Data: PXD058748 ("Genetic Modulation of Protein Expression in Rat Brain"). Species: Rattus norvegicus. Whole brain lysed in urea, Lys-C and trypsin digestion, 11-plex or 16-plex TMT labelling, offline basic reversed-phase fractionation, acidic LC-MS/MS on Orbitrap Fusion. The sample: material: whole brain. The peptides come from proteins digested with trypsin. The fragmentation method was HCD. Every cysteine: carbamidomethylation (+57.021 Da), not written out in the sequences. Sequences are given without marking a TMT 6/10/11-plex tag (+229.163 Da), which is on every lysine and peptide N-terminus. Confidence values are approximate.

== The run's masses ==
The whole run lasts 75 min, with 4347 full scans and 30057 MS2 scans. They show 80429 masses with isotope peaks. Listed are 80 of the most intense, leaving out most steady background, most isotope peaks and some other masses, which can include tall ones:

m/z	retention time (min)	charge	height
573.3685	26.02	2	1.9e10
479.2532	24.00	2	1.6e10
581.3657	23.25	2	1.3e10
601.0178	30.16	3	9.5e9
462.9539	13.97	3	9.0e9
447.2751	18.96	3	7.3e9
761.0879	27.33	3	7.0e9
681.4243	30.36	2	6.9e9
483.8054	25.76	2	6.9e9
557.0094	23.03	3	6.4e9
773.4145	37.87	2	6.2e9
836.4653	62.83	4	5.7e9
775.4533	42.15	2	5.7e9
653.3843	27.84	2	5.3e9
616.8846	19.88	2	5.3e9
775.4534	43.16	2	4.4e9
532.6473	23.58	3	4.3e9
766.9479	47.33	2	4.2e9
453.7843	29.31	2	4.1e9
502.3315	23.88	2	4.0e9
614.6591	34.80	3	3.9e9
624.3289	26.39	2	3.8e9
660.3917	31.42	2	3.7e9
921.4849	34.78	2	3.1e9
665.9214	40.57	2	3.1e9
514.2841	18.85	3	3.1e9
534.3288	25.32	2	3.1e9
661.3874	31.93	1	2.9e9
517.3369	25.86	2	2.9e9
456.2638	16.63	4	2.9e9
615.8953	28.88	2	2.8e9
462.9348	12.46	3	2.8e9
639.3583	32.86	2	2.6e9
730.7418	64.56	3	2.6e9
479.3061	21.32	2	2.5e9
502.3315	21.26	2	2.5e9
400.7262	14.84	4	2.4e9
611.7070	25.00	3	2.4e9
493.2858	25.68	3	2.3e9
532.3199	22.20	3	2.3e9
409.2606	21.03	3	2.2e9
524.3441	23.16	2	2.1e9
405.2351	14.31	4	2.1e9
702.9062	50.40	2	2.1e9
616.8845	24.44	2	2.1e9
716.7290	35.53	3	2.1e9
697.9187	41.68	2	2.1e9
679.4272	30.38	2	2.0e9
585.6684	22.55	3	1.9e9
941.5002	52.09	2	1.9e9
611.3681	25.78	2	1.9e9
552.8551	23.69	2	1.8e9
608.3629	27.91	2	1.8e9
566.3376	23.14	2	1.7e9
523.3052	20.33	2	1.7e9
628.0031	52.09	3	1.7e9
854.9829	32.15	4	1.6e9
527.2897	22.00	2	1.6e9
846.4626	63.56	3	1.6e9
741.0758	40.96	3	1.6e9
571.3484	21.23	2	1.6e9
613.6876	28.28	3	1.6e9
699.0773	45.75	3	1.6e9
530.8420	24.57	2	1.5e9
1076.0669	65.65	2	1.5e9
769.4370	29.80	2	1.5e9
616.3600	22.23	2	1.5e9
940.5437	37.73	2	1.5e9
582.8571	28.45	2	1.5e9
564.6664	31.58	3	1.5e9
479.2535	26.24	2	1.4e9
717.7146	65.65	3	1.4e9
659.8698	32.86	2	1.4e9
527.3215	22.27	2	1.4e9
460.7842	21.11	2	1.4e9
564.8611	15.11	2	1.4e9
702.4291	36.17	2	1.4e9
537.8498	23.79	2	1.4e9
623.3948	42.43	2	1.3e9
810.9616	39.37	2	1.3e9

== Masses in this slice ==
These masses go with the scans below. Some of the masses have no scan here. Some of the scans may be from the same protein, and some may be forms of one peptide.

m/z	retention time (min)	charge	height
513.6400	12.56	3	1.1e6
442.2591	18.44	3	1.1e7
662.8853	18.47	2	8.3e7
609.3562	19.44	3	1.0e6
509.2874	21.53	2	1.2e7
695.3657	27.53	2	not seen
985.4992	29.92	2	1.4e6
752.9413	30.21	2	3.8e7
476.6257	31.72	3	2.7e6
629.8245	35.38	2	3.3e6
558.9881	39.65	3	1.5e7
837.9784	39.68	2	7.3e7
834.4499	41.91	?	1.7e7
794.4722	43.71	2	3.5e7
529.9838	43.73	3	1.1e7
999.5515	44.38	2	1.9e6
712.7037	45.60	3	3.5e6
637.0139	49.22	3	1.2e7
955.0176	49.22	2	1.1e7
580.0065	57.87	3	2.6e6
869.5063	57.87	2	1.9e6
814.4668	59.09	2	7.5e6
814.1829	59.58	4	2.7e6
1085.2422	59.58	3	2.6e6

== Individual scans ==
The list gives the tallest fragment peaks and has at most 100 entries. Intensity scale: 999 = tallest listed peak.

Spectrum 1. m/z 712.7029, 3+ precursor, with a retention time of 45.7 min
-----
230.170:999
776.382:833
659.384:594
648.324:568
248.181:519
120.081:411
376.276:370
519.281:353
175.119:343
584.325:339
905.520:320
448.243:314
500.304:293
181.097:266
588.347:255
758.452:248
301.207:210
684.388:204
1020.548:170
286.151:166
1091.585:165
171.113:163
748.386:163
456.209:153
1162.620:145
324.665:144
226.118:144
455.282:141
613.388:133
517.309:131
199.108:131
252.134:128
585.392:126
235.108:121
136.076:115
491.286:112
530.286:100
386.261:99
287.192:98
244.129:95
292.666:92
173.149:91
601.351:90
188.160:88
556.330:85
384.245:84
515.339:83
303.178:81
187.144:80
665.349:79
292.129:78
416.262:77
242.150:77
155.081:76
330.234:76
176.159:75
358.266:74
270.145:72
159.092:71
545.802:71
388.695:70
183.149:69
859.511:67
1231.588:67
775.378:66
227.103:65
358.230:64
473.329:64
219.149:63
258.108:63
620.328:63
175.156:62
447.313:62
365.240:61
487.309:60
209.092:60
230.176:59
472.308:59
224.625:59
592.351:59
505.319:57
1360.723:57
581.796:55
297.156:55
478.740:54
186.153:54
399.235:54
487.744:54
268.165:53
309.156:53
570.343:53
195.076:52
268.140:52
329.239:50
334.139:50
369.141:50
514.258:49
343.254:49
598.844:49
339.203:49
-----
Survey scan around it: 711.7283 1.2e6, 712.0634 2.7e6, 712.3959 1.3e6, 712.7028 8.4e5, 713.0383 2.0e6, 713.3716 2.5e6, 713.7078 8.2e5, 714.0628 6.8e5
Assignment: AM(ox)AEQPTAADFVAATLQR
Confidence: 99%
Close rivals: none
Annotated peaks: imm F = 120.081, VA internal = 171.113, y1 = 175.119, PT-18 internal = 181.097, PT internal = 199.108, QP internal = 226.118, intact tag = 230.170, LQ internal = 242.150, TAA internal = 244.129, PTA-18 internal = 252.134, EQ internal = 258.108, PTA internal = 270.145, y2-17 = 286.151, b1 = 301.207, y2 = 303.178, ADF internal = 334.139, b2-64 = 384.245, y3-17 = 399.235, y3 = 416.262, b2 = 448.243, b3-64 = 455.282, EQPT internal = 456.209, a3 = 491.286, y4 = 517.309, b3 = 519.281, b4-64 = 584.325, y5 = 588.347, a4 = 620.328, b4 = 648.324, y6 = 659.384, a5 = 748.386, y7 = 758.452, b5 = 776.382, y8 = 905.520, y9 = 1020.548, y10 = 1091.585, y11 = 1162.620, b10 = 1231.588, y13 = 1360.723

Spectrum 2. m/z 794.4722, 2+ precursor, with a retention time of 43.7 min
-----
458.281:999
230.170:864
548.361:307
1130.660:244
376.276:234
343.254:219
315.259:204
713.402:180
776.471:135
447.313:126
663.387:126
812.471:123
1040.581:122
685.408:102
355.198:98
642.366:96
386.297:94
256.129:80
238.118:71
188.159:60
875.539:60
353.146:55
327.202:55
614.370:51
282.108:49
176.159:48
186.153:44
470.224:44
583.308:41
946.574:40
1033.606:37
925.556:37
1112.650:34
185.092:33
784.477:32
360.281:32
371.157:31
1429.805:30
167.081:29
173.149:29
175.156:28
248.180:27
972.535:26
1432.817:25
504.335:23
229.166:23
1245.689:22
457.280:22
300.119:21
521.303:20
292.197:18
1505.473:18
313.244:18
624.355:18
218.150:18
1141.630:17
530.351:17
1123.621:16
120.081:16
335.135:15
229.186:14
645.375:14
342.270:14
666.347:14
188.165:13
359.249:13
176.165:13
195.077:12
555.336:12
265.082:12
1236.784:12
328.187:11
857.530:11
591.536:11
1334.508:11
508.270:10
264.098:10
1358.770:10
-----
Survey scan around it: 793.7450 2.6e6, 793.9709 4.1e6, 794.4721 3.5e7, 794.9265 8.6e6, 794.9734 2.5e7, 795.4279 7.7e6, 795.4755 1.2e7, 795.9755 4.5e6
Assignment: LDPSAVLDTAK
Confidence: 99%
Close rivals: none
Annotated peaks: PS-18 internal = 167.081, PS internal = 185.092, intact tag = 230.170, PSA-18 internal = 238.118, PSA internal = 256.129, DPS-18 internal = 282.108, DPS internal = 300.119, a1 = 315.259, VLD internal = 328.187, b1 = 343.254, PSAV internal = 355.198, y1-17 = 359.249, DPSA internal = 371.157, y1 = 376.276, y2 = 447.313, b2 = 458.281, y3-18 = 530.351, y3 = 548.361, b3 = 555.336, PSAVLD internal = 583.308, a4 = 614.370, b4-18 = 624.355, b4 = 642.366, y4-18 = 645.375, y4 = 663.387, a5 = 685.408, b5 = 713.402, y5 = 776.471, a6 = 784.477, b6 = 812.471, y6-18 = 857.530, y6 = 875.539, b7 = 925.556, y7 = 946.574, y8 = 1033.606, b8 = 1040.581, y9-18 = 1112.650, b9-18 = 1123.621, y9 = 1130.660, b9 = 1141.630, y10 = 1245.689

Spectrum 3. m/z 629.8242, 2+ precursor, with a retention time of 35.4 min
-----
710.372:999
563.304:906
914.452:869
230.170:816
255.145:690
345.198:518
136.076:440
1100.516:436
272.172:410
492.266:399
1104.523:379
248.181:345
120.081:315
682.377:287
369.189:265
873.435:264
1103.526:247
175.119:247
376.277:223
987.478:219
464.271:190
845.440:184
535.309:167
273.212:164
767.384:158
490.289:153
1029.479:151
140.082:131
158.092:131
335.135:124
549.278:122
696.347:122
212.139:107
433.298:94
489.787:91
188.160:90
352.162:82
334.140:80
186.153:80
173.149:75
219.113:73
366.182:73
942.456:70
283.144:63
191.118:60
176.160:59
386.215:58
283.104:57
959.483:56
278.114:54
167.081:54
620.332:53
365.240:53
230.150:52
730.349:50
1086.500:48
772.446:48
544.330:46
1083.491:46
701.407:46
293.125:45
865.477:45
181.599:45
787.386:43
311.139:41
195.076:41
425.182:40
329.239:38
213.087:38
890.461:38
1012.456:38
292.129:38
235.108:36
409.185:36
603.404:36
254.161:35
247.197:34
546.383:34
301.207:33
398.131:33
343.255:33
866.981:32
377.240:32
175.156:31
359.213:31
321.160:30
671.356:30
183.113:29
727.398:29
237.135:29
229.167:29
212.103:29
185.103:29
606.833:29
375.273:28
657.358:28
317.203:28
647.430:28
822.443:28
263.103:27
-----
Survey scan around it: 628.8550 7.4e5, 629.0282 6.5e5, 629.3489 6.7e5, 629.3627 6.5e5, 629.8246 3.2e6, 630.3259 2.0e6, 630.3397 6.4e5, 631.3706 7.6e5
Assignment: DFAFYNPR
Confidence: 99%
Close rivals: none
Annotated peaks: imm F = 120.081, imm Y = 136.076, y1-17 = 158.092, y1 = 175.119, FA-28 internal = 191.118, NP internal = 212.103, FA internal = 219.113, intact tag = 230.170, y2-18 = 254.161, y2-17 = 255.145, y2 = 272.172, YN internal = 278.114, FY-28 internal = 283.144, FY internal = 311.139, a1 = 317.203, b1 = 345.198, FAF internal = 366.182, y3-17 = 369.189, y3 = 386.215, FYN internal = 425.182, a2 = 464.271, b2 = 492.266, a3 = 535.309, y4 = 549.278, b3 = 563.304, a4 = 682.377, y5 = 696.347, b4 = 710.372, y6 = 767.384, a5 = 845.440, b5 = 873.435, y7 = 914.452, a6 = 959.483, b6 = 987.478

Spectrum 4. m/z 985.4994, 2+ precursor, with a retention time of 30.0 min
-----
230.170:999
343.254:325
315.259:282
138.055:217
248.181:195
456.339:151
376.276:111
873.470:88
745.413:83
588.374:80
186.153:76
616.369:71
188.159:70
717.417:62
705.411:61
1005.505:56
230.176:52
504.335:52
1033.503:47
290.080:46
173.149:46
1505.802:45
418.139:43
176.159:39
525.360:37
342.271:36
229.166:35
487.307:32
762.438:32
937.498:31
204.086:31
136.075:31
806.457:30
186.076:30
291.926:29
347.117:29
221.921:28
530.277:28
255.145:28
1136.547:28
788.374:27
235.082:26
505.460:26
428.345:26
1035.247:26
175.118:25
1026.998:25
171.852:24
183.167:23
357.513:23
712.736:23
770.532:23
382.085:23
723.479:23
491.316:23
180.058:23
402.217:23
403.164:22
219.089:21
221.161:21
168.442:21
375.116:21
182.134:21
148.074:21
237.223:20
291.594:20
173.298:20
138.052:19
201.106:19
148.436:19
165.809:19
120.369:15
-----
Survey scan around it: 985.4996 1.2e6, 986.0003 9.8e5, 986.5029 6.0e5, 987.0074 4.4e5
Assignment: ILCEQCMTSNQK
Confidence: 99%
Close rivals: none
Annotated peaks: intact tag = 230.170, a1 = 315.259, b1 = 343.254, y1 = 376.276, LCE internal = 403.164, CEQ internal = 418.139, a2 = 428.345, b2 = 456.339, y2-17 = 487.307, y2 = 504.335, a3 = 588.374, b3 = 616.369, y4 = 705.411, a4 = 717.417, b4 = 745.413, y5 = 806.457, b5 = 873.470, y6 = 937.498, a6 = 1005.505, b6 = 1033.503

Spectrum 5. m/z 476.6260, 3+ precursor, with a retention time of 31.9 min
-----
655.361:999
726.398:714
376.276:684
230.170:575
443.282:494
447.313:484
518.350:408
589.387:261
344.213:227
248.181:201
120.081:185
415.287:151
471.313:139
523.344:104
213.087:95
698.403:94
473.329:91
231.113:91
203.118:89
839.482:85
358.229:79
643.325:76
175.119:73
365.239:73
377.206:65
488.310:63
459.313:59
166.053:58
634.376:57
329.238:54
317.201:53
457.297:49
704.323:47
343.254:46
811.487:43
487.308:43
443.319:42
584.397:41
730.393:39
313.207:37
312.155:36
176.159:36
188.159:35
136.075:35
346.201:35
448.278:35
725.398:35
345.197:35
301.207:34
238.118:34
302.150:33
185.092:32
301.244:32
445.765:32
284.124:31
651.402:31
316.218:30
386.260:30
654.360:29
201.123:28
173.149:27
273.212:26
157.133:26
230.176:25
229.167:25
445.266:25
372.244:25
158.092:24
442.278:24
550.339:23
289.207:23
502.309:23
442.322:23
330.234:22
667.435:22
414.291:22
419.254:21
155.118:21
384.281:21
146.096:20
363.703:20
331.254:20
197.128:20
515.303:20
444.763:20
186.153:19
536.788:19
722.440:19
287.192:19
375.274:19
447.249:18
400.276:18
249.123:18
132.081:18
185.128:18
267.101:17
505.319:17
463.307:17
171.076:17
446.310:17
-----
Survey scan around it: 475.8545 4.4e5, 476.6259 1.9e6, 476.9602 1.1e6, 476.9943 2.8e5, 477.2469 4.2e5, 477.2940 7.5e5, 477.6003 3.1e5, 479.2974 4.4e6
Assignment: NVPDALAAAK
Confidence: 99%
Close rivals: none
Annotated peaks: AL-28 internal = 157.133, PD-28 internal = 185.092, AL internal = 185.128, VP internal = 197.128, PD internal = 213.087, intact tag = 230.170, PDA internal = 284.124, VPD internal = 312.155, a1 = 316.218, b1 = 344.213, y1 = 376.276, a2 = 415.287, b2 = 443.282, y2 = 447.313, y3 = 518.350, y4 = 589.387, b4 = 655.361, a5 = 698.403, b5 = 726.398, a6 = 811.487, b6 = 839.482

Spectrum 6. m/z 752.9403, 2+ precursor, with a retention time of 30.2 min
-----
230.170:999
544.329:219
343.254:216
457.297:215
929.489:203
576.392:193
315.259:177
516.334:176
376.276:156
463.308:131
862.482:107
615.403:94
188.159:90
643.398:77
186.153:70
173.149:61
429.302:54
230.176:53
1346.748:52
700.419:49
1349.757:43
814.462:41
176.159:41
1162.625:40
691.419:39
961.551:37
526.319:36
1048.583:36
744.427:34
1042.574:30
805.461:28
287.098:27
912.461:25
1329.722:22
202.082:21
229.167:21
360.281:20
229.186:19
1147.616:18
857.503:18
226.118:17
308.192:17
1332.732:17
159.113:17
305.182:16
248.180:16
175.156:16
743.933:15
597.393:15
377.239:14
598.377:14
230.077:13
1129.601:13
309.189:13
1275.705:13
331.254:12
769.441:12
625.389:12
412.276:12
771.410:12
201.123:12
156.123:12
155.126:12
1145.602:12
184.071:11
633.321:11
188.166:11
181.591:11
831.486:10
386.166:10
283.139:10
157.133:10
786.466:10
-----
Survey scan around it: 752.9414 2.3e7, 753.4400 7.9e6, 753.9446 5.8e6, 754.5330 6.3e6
Assignment: LNSVGNDLSK
Confidence: 99%
Close rivals: none
Annotated peaks: NS-18 internal = 184.071, LS internal = 201.123, NS internal = 202.082, ND internal = 230.077, intact tag = 230.170, GND internal = 287.098, a1 = 315.259, b1 = 343.254, y1 = 376.276, VGND internal = 386.166, a2 = 429.302, b2 = 457.297, y2 = 463.308, a3 = 516.334, b3-18 = 526.319, b3 = 544.329, y3 = 576.392, a4 = 615.403, b4-18 = 625.389, b4 = 643.398, y4 = 691.419, b5 = 700.419, precursor-18^2+ = 743.933, precursor-17^2+ = 744.427, a6 = 786.466, y5 = 805.461, b6 = 814.462, y6 = 862.482, b7-17 = 912.461, b7 = 929.489, y7 = 961.551, b8 = 1042.574, y8 = 1048.583, b9 = 1129.601, y9-17 = 1145.602, y9 = 1162.625

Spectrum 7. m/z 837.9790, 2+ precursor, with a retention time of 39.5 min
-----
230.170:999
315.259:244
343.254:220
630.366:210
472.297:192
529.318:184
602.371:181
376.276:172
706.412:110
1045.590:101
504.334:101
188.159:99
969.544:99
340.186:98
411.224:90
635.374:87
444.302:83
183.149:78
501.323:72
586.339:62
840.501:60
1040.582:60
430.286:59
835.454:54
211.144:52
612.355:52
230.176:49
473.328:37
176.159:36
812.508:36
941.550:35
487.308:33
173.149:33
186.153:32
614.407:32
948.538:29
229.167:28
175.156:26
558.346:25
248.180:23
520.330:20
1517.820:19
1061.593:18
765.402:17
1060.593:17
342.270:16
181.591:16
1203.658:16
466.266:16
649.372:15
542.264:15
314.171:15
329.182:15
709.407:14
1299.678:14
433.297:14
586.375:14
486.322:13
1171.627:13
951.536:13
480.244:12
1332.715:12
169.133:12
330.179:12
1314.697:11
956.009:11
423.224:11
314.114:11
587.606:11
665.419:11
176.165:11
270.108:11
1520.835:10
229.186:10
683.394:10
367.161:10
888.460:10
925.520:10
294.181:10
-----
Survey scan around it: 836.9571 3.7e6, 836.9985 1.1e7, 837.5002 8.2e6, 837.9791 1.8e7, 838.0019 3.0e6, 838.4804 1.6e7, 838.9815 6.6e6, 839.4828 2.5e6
Assignment: IEGTPLEAMQK
Confidence: 99%
Close rivals: none
Annotated peaks: PL-28 internal = 183.149, PL internal = 211.144, intact tag = 230.170, LEA internal = 314.171, a1 = 315.259, PLE internal = 340.186, b1 = 343.254, y1 = 376.276, PLEA internal = 411.224, a2 = 444.302, b2 = 472.297, y2-18 = 486.322, y2-17 = 487.308, a3 = 501.323, y2 = 504.334, b3 = 529.318, PLEAM internal = 542.264, a4 = 602.371, b4-18 = 612.355, b4 = 630.366, y3 = 635.374, y4 = 706.412, b5-18 = 709.407, a6 = 812.508, y5 = 835.454, b6 = 840.501, a7 = 941.550, y6 = 948.538, b7-18 = 951.536, b7 = 969.544, b8 = 1040.582, y7 = 1045.590, b9 = 1171.627, y9 = 1203.658, b10 = 1299.678, y10-18 = 1314.697

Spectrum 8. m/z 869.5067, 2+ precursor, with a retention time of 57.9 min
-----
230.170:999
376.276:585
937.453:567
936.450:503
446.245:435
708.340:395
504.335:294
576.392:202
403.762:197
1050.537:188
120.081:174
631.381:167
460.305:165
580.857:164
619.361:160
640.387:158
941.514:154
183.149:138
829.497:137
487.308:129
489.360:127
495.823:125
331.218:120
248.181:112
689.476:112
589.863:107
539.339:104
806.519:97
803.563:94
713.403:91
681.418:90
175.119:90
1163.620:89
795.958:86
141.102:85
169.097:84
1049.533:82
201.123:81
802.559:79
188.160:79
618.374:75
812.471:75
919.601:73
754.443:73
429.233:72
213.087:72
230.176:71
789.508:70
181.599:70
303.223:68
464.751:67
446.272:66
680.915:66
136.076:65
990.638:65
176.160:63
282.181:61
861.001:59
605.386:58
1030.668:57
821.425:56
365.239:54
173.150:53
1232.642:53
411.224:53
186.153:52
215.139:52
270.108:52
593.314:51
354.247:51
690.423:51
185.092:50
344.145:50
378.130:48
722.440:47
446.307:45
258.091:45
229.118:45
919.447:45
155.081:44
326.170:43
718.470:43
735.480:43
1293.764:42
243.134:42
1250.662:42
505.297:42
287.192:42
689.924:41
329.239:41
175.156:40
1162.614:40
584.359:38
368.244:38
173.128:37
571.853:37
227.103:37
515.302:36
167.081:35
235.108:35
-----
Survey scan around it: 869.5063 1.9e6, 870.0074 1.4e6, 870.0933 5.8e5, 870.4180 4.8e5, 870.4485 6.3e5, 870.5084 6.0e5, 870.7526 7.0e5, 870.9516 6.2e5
Assignment: TDFDLDIISLK
Confidence: 99%
Close rivals: none
Annotated peaks: imm F = 120.081, intact tag = 230.170, a1 = 303.223, b1 = 331.218, DLD internal = 344.145, y1 = 376.276, DFD internal = 378.130, DIIS internal = 429.233, b2 = 446.245, y2 = 489.360, y3 = 576.392, b3 = 593.314, y4 = 689.476, b4 = 708.340, y5 = 802.559, b5 = 821.425, b6 = 936.450, b6 13C = 937.453, y7 = 1030.668, b7 = 1049.533, b8 = 1162.614

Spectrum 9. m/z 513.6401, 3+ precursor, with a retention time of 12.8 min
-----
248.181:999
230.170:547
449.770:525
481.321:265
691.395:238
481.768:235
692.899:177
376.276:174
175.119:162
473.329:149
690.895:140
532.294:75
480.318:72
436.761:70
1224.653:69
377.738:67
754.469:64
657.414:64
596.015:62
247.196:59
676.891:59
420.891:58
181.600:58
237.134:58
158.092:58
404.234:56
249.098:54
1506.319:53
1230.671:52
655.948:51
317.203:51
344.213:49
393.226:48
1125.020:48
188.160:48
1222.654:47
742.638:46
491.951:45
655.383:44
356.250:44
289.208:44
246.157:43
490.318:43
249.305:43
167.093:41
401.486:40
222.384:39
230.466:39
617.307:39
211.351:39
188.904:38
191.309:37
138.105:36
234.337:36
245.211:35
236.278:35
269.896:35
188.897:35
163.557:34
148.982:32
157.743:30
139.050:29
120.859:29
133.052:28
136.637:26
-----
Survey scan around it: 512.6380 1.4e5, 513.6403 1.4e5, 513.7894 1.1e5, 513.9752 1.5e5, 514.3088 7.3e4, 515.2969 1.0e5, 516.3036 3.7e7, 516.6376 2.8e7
Assignment: SSQPRPPSPK
Confidence: 95%
Close rivals: none
Annotated peaks: intact tag = 230.170, a1 = 289.208, b1 = 317.203, y1 = 376.276, y5^2+ = 377.738, b5^2+ = 393.226, b2 = 404.234, y2 = 473.329, b7-17^2+ = 481.768, b3 = 532.294, y4 = 657.414, y5 = 754.469

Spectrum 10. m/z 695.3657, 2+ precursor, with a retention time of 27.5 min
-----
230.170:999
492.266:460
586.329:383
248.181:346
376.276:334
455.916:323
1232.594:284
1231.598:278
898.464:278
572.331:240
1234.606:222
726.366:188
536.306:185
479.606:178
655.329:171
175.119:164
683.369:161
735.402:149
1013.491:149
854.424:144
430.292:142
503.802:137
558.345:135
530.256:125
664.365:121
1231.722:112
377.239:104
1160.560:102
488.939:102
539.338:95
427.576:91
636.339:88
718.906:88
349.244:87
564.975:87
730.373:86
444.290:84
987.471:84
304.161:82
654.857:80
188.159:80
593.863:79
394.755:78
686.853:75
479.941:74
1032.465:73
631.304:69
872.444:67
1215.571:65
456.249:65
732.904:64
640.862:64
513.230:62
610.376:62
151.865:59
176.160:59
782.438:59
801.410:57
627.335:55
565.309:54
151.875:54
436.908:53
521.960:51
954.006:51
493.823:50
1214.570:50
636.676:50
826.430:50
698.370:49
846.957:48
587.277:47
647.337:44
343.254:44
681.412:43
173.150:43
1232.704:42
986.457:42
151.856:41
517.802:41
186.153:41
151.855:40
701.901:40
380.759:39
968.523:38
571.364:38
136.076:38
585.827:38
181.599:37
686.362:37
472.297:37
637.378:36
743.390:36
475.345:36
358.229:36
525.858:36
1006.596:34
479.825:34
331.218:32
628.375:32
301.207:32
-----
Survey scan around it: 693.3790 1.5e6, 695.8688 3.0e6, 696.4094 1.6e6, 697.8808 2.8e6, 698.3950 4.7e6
Assignment: FDYAQCK
Confidence: 99%
Close rivals: none
Annotated peaks: imm Y = 136.076, intact tag = 230.170, a1 = 349.244, y1 = 376.276, b1 = 377.239, b2 = 492.266, y2 = 536.306, a3 = 627.335, y3-17 = 647.337, b3 = 655.329, y3 = 664.365, precursor-18^2+ = 686.362, precursor-17^2+ = 686.853, a4 = 698.370, b4 = 726.366, y4 = 735.402, a5 = 826.430, b5 = 854.424, y5 = 898.464, y6 = 1013.491

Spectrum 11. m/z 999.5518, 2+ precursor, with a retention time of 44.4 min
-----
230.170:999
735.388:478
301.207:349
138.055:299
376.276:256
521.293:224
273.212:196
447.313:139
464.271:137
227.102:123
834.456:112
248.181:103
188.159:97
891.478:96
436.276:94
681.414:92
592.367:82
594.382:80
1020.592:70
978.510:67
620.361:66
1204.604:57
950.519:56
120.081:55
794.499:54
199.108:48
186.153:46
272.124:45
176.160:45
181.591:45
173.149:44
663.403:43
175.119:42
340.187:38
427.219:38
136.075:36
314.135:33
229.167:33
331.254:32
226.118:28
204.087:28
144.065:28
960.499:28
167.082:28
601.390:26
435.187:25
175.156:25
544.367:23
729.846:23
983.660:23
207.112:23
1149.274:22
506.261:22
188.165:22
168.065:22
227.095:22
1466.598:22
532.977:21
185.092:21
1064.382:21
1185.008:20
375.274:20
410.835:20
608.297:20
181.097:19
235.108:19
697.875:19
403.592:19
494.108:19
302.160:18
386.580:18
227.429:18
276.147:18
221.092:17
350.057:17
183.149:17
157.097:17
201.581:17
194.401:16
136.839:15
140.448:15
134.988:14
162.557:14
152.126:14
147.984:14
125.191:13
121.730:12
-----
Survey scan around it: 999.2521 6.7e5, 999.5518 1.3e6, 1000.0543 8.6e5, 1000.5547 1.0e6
Assignment: AYGVDVGSPEISFAK
Confidence: 99%
Close rivals: none
Annotated peaks: imm F = 120.081, imm Y = 136.075, GV internal = 157.097, SP-18 internal = 167.082, SP internal = 185.092, PE-28 internal = 199.108, SF-28 internal = 207.112, YG internal = 221.092, PE internal = 227.102, intact tag = 230.170, SF internal = 235.108, GVD internal = 272.124, a1 = 273.212, b1 = 301.207, SPE internal = 314.135, PEI internal = 340.187, y1 = 376.276, SPEI internal = 427.219, YGVD internal = 435.187, a2 = 436.276, y2 = 447.313, b2 = 464.271, b3 = 521.293, a4 = 592.367, y3 = 594.382, b4 = 620.361, y4-18 = 663.403, y4 = 681.414, b5 = 735.388, y5 = 794.499, b6 = 834.456, b7 = 891.478, a8 = 950.519, b8-18 = 960.499, b8 = 978.510, y7 = 1020.592, b10 = 1204.604

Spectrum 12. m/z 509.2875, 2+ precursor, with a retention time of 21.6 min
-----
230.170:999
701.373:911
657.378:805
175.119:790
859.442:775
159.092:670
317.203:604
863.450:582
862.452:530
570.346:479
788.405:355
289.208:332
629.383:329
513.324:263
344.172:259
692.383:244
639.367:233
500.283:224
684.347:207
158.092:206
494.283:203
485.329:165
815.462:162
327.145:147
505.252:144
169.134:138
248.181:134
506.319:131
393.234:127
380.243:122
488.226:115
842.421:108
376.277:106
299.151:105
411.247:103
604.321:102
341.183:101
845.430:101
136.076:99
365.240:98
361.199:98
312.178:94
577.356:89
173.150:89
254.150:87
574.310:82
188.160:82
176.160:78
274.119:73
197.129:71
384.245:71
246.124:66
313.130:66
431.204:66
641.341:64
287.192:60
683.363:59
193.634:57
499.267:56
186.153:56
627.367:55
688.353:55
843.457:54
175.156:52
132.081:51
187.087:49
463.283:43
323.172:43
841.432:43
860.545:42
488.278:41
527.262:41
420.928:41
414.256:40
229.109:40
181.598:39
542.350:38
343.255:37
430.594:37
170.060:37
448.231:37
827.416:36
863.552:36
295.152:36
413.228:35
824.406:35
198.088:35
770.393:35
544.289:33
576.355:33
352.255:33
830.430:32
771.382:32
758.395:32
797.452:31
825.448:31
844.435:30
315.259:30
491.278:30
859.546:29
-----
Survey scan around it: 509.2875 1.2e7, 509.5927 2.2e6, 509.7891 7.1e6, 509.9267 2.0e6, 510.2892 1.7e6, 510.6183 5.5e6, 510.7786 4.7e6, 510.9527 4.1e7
Assignment: SPVGSWR
Confidence: 99%
Close rivals: none
Annotated peaks: y1-17 = 158.092, imm W = 159.092, PV-28 internal = 169.134, y1 = 175.119, PV internal = 197.129, intact tag = 230.170, SW-28 internal = 246.124, PVG internal = 254.150, SW internal = 274.119, a1 = 289.208, b1 = 317.203, PVGS internal = 341.183, y2-17 = 344.172, y2 = 361.199, b2 = 414.256, y3-17 = 431.204, y3 = 448.231, a3 = 485.329, y4-17 = 488.226, precursor-18^2+ = 500.283, y4 = 505.252, b3 = 513.324, PVGSW internal = 527.262, a4 = 542.350, b4 = 570.346, y5 = 604.321, a5 = 629.383, b5-18 = 639.367, b5 = 657.378, y6-18 = 683.363, y6-17 = 684.347, y6 = 701.373, a6 = 815.462, b6-18 = 825.448, b6 = 843.457

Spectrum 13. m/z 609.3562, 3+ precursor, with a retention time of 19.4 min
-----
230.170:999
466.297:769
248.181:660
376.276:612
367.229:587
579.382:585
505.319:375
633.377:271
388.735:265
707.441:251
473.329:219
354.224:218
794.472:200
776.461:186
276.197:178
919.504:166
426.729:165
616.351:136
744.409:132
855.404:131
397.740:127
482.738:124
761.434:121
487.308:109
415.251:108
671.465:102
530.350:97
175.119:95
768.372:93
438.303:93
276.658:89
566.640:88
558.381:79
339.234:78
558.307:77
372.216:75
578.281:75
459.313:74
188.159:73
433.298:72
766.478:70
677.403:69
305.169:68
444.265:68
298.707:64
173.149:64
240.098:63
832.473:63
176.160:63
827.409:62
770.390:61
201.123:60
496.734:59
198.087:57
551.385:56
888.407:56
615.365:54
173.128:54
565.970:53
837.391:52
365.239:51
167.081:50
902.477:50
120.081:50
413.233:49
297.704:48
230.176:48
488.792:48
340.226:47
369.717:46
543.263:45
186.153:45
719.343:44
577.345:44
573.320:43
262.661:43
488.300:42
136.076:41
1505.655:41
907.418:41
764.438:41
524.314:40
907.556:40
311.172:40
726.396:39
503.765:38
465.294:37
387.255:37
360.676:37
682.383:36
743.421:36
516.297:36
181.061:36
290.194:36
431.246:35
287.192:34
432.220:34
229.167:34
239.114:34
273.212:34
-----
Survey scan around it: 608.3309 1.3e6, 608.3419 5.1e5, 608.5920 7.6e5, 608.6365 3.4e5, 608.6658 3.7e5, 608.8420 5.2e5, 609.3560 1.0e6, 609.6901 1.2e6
Assignment: HVIQSISAQQEK
Confidence: 99%
Close rivals: none
Annotated peaks: SI-28 internal = 173.128, SI internal = 201.123, intact tag = 230.170, b3^2+ = 290.194, a1 = 339.234, b4^2+ = 354.224, b1 = 367.229, y4-18^2+ = 372.216, y1 = 376.276, b5-18^2+ = 388.735, b5^2+ = 397.740, a2 = 438.303, b2 = 466.297, y2-18 = 487.308, b7-18^2+ = 488.792, y2 = 505.319, b8-18^2+ = 524.314, a3 = 551.385, b3 = 579.382, y3-18 = 615.365, y3-17 = 616.351, y3 = 633.377, b4 = 707.441, y4-18 = 743.421, y4-17 = 744.409, y4 = 761.434, a5 = 766.478, b5-18 = 776.461, b5 = 794.472, y5 = 832.473, y6-17 = 902.477, b6 = 907.556, y6 = 919.504

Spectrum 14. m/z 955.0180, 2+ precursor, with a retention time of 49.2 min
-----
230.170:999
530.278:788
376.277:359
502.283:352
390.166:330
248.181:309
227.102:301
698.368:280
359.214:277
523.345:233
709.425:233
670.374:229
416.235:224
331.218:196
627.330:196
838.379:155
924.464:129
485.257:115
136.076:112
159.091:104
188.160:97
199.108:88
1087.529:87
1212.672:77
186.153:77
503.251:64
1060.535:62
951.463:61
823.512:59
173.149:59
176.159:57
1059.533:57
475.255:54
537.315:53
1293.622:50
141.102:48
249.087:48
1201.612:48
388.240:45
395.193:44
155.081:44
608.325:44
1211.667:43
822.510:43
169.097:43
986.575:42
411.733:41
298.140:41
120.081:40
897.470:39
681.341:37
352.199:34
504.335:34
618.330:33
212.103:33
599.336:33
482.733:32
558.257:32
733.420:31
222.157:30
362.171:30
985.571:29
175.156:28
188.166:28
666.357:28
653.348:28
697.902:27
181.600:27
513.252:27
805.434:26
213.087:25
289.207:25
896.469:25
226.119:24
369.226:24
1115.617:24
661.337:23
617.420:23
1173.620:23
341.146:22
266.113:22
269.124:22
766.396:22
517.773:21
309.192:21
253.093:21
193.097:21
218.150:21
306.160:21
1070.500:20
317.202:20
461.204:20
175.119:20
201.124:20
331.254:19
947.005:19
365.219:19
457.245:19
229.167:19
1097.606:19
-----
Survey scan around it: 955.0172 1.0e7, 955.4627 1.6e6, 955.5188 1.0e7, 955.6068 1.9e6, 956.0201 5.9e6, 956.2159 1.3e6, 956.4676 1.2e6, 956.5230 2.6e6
Assignment: EGNPAPEYIWFK
Confidence: 99%
Close rivals: none
Annotated peaks: imm F = 120.081, imm Y = 136.076, PA-28 internal = 141.102, imm W = 159.091, PA internal = 169.097, PE-28 internal = 199.108, NP internal = 212.103, PE internal = 227.102, intact tag = 230.170, GNP internal = 269.124, APE internal = 298.140, a1 = 331.218, b1 = 359.214, y1 = 376.277, a2 = 388.240, PEY internal = 390.166, PAPE internal = 395.193, b2 = 416.235, APEY internal = 461.204, a3 = 502.283, PEYI internal = 503.251, b3-17 = 513.252, y2 = 523.345, b3 = 530.278, PAPEY internal = 558.257, a4 = 599.336, b4 = 627.330, a5 = 670.374, b5-17 = 681.341, b5 = 698.368, y3 = 709.425, y4 = 822.510, a7 = 896.469, b7 = 924.464, y5 = 985.571, a8 = 1059.533, a8 13C = 1060.535, b8-17 = 1070.500, b8 = 1087.529, y7 = 1211.667

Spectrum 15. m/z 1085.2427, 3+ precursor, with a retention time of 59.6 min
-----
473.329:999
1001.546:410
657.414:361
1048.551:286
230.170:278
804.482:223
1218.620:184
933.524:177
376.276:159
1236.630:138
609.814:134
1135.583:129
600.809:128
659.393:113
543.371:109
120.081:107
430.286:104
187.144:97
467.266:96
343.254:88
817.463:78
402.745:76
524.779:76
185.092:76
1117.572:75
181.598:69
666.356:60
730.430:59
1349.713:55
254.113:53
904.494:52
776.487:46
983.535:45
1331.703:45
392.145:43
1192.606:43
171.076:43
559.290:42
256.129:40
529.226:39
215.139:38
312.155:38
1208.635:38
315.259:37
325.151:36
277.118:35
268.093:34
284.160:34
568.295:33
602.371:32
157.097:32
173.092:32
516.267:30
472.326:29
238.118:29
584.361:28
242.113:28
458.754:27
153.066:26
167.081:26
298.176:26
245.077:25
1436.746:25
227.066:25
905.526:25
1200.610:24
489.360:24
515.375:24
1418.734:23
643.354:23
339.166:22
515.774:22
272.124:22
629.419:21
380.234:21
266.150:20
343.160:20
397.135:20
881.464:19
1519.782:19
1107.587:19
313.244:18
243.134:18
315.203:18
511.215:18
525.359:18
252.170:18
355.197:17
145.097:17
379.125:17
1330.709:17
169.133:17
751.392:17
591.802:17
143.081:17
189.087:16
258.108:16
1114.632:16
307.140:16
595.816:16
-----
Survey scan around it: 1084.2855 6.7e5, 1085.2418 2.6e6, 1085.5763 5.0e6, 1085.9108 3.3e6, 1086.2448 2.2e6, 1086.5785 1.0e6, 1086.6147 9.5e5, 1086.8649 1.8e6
Assignment: LSLNFEDSTLSTATTLESIPSSAGEPK
Confidence: 99%
Close rivals: none
Annotated peaks: imm F = 120.081, TA-28 internal = 145.097, PS-28 internal = 157.097, PS-18 internal = 167.081, ST-18 internal = 171.076, TA internal = 173.092, PS internal = 185.092, TL-28 internal = 187.144, ST internal = 189.087, TL internal = 215.139, ED-18 internal = 227.066, intact tag = 230.170, LE internal = 243.134, ED internal = 245.077, PSS-18 internal = 254.113, AGE internal = 258.108, PSS internal = 272.124, FE internal = 277.118, SIP internal = 298.176, a1 = 315.259, PSSA internal = 343.160, b1 = 343.254, y1 = 376.276, FED internal = 392.145, b2 = 430.286, y2 = 473.329, a3 = 515.375, b3-18 = 525.359, PSSAGE internal = 529.226, b3 = 543.371, y3-18 = 584.361, y3 = 602.371, a4 = 629.419, b4 = 657.414, y4 = 659.393, y5 = 730.430, a5 = 776.487, b5 = 804.482, y6 = 817.463, y7 = 904.494, a6 = 905.526, b6 = 933.524, y8-18 = 983.535, y8 = 1001.546, b7 = 1048.551, a8 = 1107.587, y9 = 1114.632, b8-18 = 1117.572, b8 = 1135.583, a9 = 1208.635, b9-18 = 1218.620, b9 = 1236.630, y11 = 1330.709, b10-18 = 1331.703, b10 = 1349.713, b11-18 = 1418.734, b11 = 1436.746, b12-18 = 1519.782

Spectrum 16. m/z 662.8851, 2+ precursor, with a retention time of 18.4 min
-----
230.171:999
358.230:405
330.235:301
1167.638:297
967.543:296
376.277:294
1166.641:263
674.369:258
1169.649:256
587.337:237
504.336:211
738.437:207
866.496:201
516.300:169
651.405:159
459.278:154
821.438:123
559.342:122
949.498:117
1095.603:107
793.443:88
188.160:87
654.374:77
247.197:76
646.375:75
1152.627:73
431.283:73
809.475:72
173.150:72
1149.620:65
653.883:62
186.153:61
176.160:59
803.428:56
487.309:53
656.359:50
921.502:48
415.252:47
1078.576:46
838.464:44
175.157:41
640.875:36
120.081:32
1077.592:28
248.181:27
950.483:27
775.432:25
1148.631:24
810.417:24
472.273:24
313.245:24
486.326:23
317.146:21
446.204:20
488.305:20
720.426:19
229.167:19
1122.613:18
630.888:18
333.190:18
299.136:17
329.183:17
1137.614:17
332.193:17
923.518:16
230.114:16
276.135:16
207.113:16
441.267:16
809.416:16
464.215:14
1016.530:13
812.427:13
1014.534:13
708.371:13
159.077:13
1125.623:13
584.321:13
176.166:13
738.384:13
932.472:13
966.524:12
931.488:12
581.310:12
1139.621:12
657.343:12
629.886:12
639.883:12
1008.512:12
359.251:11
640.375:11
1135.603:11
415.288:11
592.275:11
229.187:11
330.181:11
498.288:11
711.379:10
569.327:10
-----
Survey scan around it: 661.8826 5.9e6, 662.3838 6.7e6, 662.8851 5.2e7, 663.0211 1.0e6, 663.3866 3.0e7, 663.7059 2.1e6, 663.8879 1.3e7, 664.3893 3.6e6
Assignment: QTGASFQK
Confidence: 99%
Close rivals: none
Annotated peaks: imm F = 120.081, TG internal = 159.077, TGA internal = 230.114, intact tag = 230.171, FQ internal = 276.135, TGAS internal = 317.146, a1 = 330.235, b1 = 358.230, y1-17 = 359.251, y1 = 376.277, a2 = 431.283, b2-18 = 441.267, b2 = 459.278, y2-18 = 486.326, y2-17 = 487.309, a3 = 488.305, b3-18 = 498.288, y2 = 504.336, b3 = 516.300, a4 = 559.342, b4-18 = 569.327, b4 = 587.337, a5 = 646.375, y3 = 651.405, precursor-18^2+ = 653.883, precursor-17^2+ = 654.374, b5-18 = 656.359, b5-17 = 657.343, b5 = 674.369, y4-18 = 720.426, y4 = 738.437, a6 = 793.443, b6-18 = 803.428, y5 = 809.475, b6 = 821.438, y6 = 866.496, a7 = 921.502, b7-18 = 931.488, b7-17 = 932.472, b7 = 949.498, y7 = 967.543

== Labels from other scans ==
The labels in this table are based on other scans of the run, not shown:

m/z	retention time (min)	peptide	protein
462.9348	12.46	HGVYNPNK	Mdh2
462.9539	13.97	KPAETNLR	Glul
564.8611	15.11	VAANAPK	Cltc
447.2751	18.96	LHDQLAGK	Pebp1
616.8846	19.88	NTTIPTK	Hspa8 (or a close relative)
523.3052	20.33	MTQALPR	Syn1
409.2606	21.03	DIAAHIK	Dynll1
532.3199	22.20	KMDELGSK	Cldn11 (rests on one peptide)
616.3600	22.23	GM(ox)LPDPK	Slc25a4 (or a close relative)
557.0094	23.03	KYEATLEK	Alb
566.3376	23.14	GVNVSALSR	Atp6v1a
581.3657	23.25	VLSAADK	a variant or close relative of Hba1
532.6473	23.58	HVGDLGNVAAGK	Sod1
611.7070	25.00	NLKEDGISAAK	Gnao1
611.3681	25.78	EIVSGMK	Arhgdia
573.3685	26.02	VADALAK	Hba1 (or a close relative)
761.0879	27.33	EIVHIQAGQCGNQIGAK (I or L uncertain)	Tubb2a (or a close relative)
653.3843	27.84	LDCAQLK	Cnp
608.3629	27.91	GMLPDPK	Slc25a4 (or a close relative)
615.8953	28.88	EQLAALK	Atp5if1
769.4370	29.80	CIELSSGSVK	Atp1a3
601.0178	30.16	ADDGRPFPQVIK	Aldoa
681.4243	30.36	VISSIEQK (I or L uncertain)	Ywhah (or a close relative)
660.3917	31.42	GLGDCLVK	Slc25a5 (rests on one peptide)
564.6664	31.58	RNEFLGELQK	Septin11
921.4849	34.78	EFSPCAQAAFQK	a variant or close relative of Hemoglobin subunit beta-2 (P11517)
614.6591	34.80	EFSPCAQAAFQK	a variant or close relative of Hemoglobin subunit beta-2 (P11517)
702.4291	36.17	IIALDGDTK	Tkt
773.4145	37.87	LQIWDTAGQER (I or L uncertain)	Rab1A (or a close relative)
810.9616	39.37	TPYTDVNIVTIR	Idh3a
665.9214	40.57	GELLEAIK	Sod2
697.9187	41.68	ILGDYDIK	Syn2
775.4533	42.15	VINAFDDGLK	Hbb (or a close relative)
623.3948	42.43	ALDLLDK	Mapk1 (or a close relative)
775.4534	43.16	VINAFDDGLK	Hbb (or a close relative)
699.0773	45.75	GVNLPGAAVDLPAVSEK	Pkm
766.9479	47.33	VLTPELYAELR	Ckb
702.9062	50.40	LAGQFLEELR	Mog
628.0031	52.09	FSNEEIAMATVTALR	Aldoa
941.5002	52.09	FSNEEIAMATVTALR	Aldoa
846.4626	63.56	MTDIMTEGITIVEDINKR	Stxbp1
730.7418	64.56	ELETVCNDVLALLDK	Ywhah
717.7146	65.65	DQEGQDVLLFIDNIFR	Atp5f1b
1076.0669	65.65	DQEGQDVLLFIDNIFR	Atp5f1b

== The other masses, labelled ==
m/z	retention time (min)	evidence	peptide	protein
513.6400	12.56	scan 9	SSQPRPPSPK	Phlpp1
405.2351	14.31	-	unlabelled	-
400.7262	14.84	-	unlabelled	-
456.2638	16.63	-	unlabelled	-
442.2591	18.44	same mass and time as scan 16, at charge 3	QTGASFQK	Scamp3
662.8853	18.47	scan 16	QTGASFQK	Scamp3
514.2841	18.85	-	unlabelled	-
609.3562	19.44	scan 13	HVIQSISAQQEK	Atp5pb
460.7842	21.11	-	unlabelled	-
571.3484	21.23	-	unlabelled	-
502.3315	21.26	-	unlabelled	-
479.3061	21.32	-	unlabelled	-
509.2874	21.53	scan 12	SPVGSWR	Arhgap32
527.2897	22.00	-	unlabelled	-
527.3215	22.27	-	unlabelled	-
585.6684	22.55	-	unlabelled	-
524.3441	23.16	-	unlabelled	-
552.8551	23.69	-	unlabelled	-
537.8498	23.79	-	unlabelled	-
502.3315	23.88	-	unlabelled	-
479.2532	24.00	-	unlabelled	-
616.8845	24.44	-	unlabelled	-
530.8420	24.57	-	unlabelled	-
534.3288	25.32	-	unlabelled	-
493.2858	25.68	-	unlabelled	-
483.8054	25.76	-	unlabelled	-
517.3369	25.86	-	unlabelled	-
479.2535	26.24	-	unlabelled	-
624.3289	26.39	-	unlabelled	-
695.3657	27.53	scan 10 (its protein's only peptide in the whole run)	FDYAQCK	Fbxo38 (rests on one peptide)
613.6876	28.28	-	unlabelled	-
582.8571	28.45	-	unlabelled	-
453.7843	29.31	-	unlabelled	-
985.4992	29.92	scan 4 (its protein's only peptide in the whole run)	ILCEQCMTSNQK	Gatad2b (rests on one peptide)
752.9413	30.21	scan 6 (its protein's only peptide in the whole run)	LNSVGNDLSK	Itgb8 (rests on one peptide)
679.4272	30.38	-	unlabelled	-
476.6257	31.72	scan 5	NVPDALAAAK	Phlpp1
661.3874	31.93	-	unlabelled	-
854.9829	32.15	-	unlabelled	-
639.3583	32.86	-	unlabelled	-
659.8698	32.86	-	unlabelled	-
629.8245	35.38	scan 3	DFAFYNPR	Arhgap32
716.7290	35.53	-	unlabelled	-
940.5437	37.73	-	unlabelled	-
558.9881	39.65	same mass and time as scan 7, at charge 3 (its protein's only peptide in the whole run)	IEGTPLEAMQK	Ndufb3 (rests on one peptide)
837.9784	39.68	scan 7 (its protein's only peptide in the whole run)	IEGTPLEAMQK	Ndufb3 (rests on one peptide)
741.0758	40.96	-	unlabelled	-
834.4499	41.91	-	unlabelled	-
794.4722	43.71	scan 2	LDPSAVLDTAK	Lrpprc
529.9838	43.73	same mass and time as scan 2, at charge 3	LDPSAVLDTAK	Lrpprc
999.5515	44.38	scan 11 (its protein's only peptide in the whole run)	AYGVDVGSPEISFAK	Fryl (rests on one peptide)
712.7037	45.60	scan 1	AM(ox)AEQPTAADFVAATLQR	Arhgap32
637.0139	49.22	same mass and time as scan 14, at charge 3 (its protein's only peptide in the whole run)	EGNPAPEYIWFK	Jam2 (rests on one peptide)
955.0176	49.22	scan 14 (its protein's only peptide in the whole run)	EGNPAPEYIWFK	Jam2 (rests on one peptide)
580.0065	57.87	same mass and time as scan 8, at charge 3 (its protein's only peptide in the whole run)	TDFDLDIISLK	Grik3 (rests on one peptide)
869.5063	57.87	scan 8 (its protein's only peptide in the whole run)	TDFDLDIISLK	Grik3 (rests on one peptide)
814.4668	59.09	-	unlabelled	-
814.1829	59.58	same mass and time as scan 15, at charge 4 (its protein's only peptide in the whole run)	LSLNFEDSTLSTATTLESIPSSAGEPK	Syt7 (or a close relative) (rests on one peptide)
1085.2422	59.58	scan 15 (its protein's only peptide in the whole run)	LSLNFEDSTLSTATTLESIPSSAGEPK	Syt7 (or a close relative) (rests on one peptide)
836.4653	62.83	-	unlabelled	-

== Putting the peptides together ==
- Scans 1, 3 and 12: 3 peptides of Rho GTPase activating protein 32 (Arhgap32, A0ABK0LN08). These scans cover residues 680-686, 1307-1324 and 1714-1721 of its 2112 residues.
- Scans 5 and 9: 2 peptides of PH domain leucine-rich repeat protein phosphatase 1 (Phlpp1, Q9WTR8). These scans cover residues 367-376 and 1354-1363 of its 1696 residues.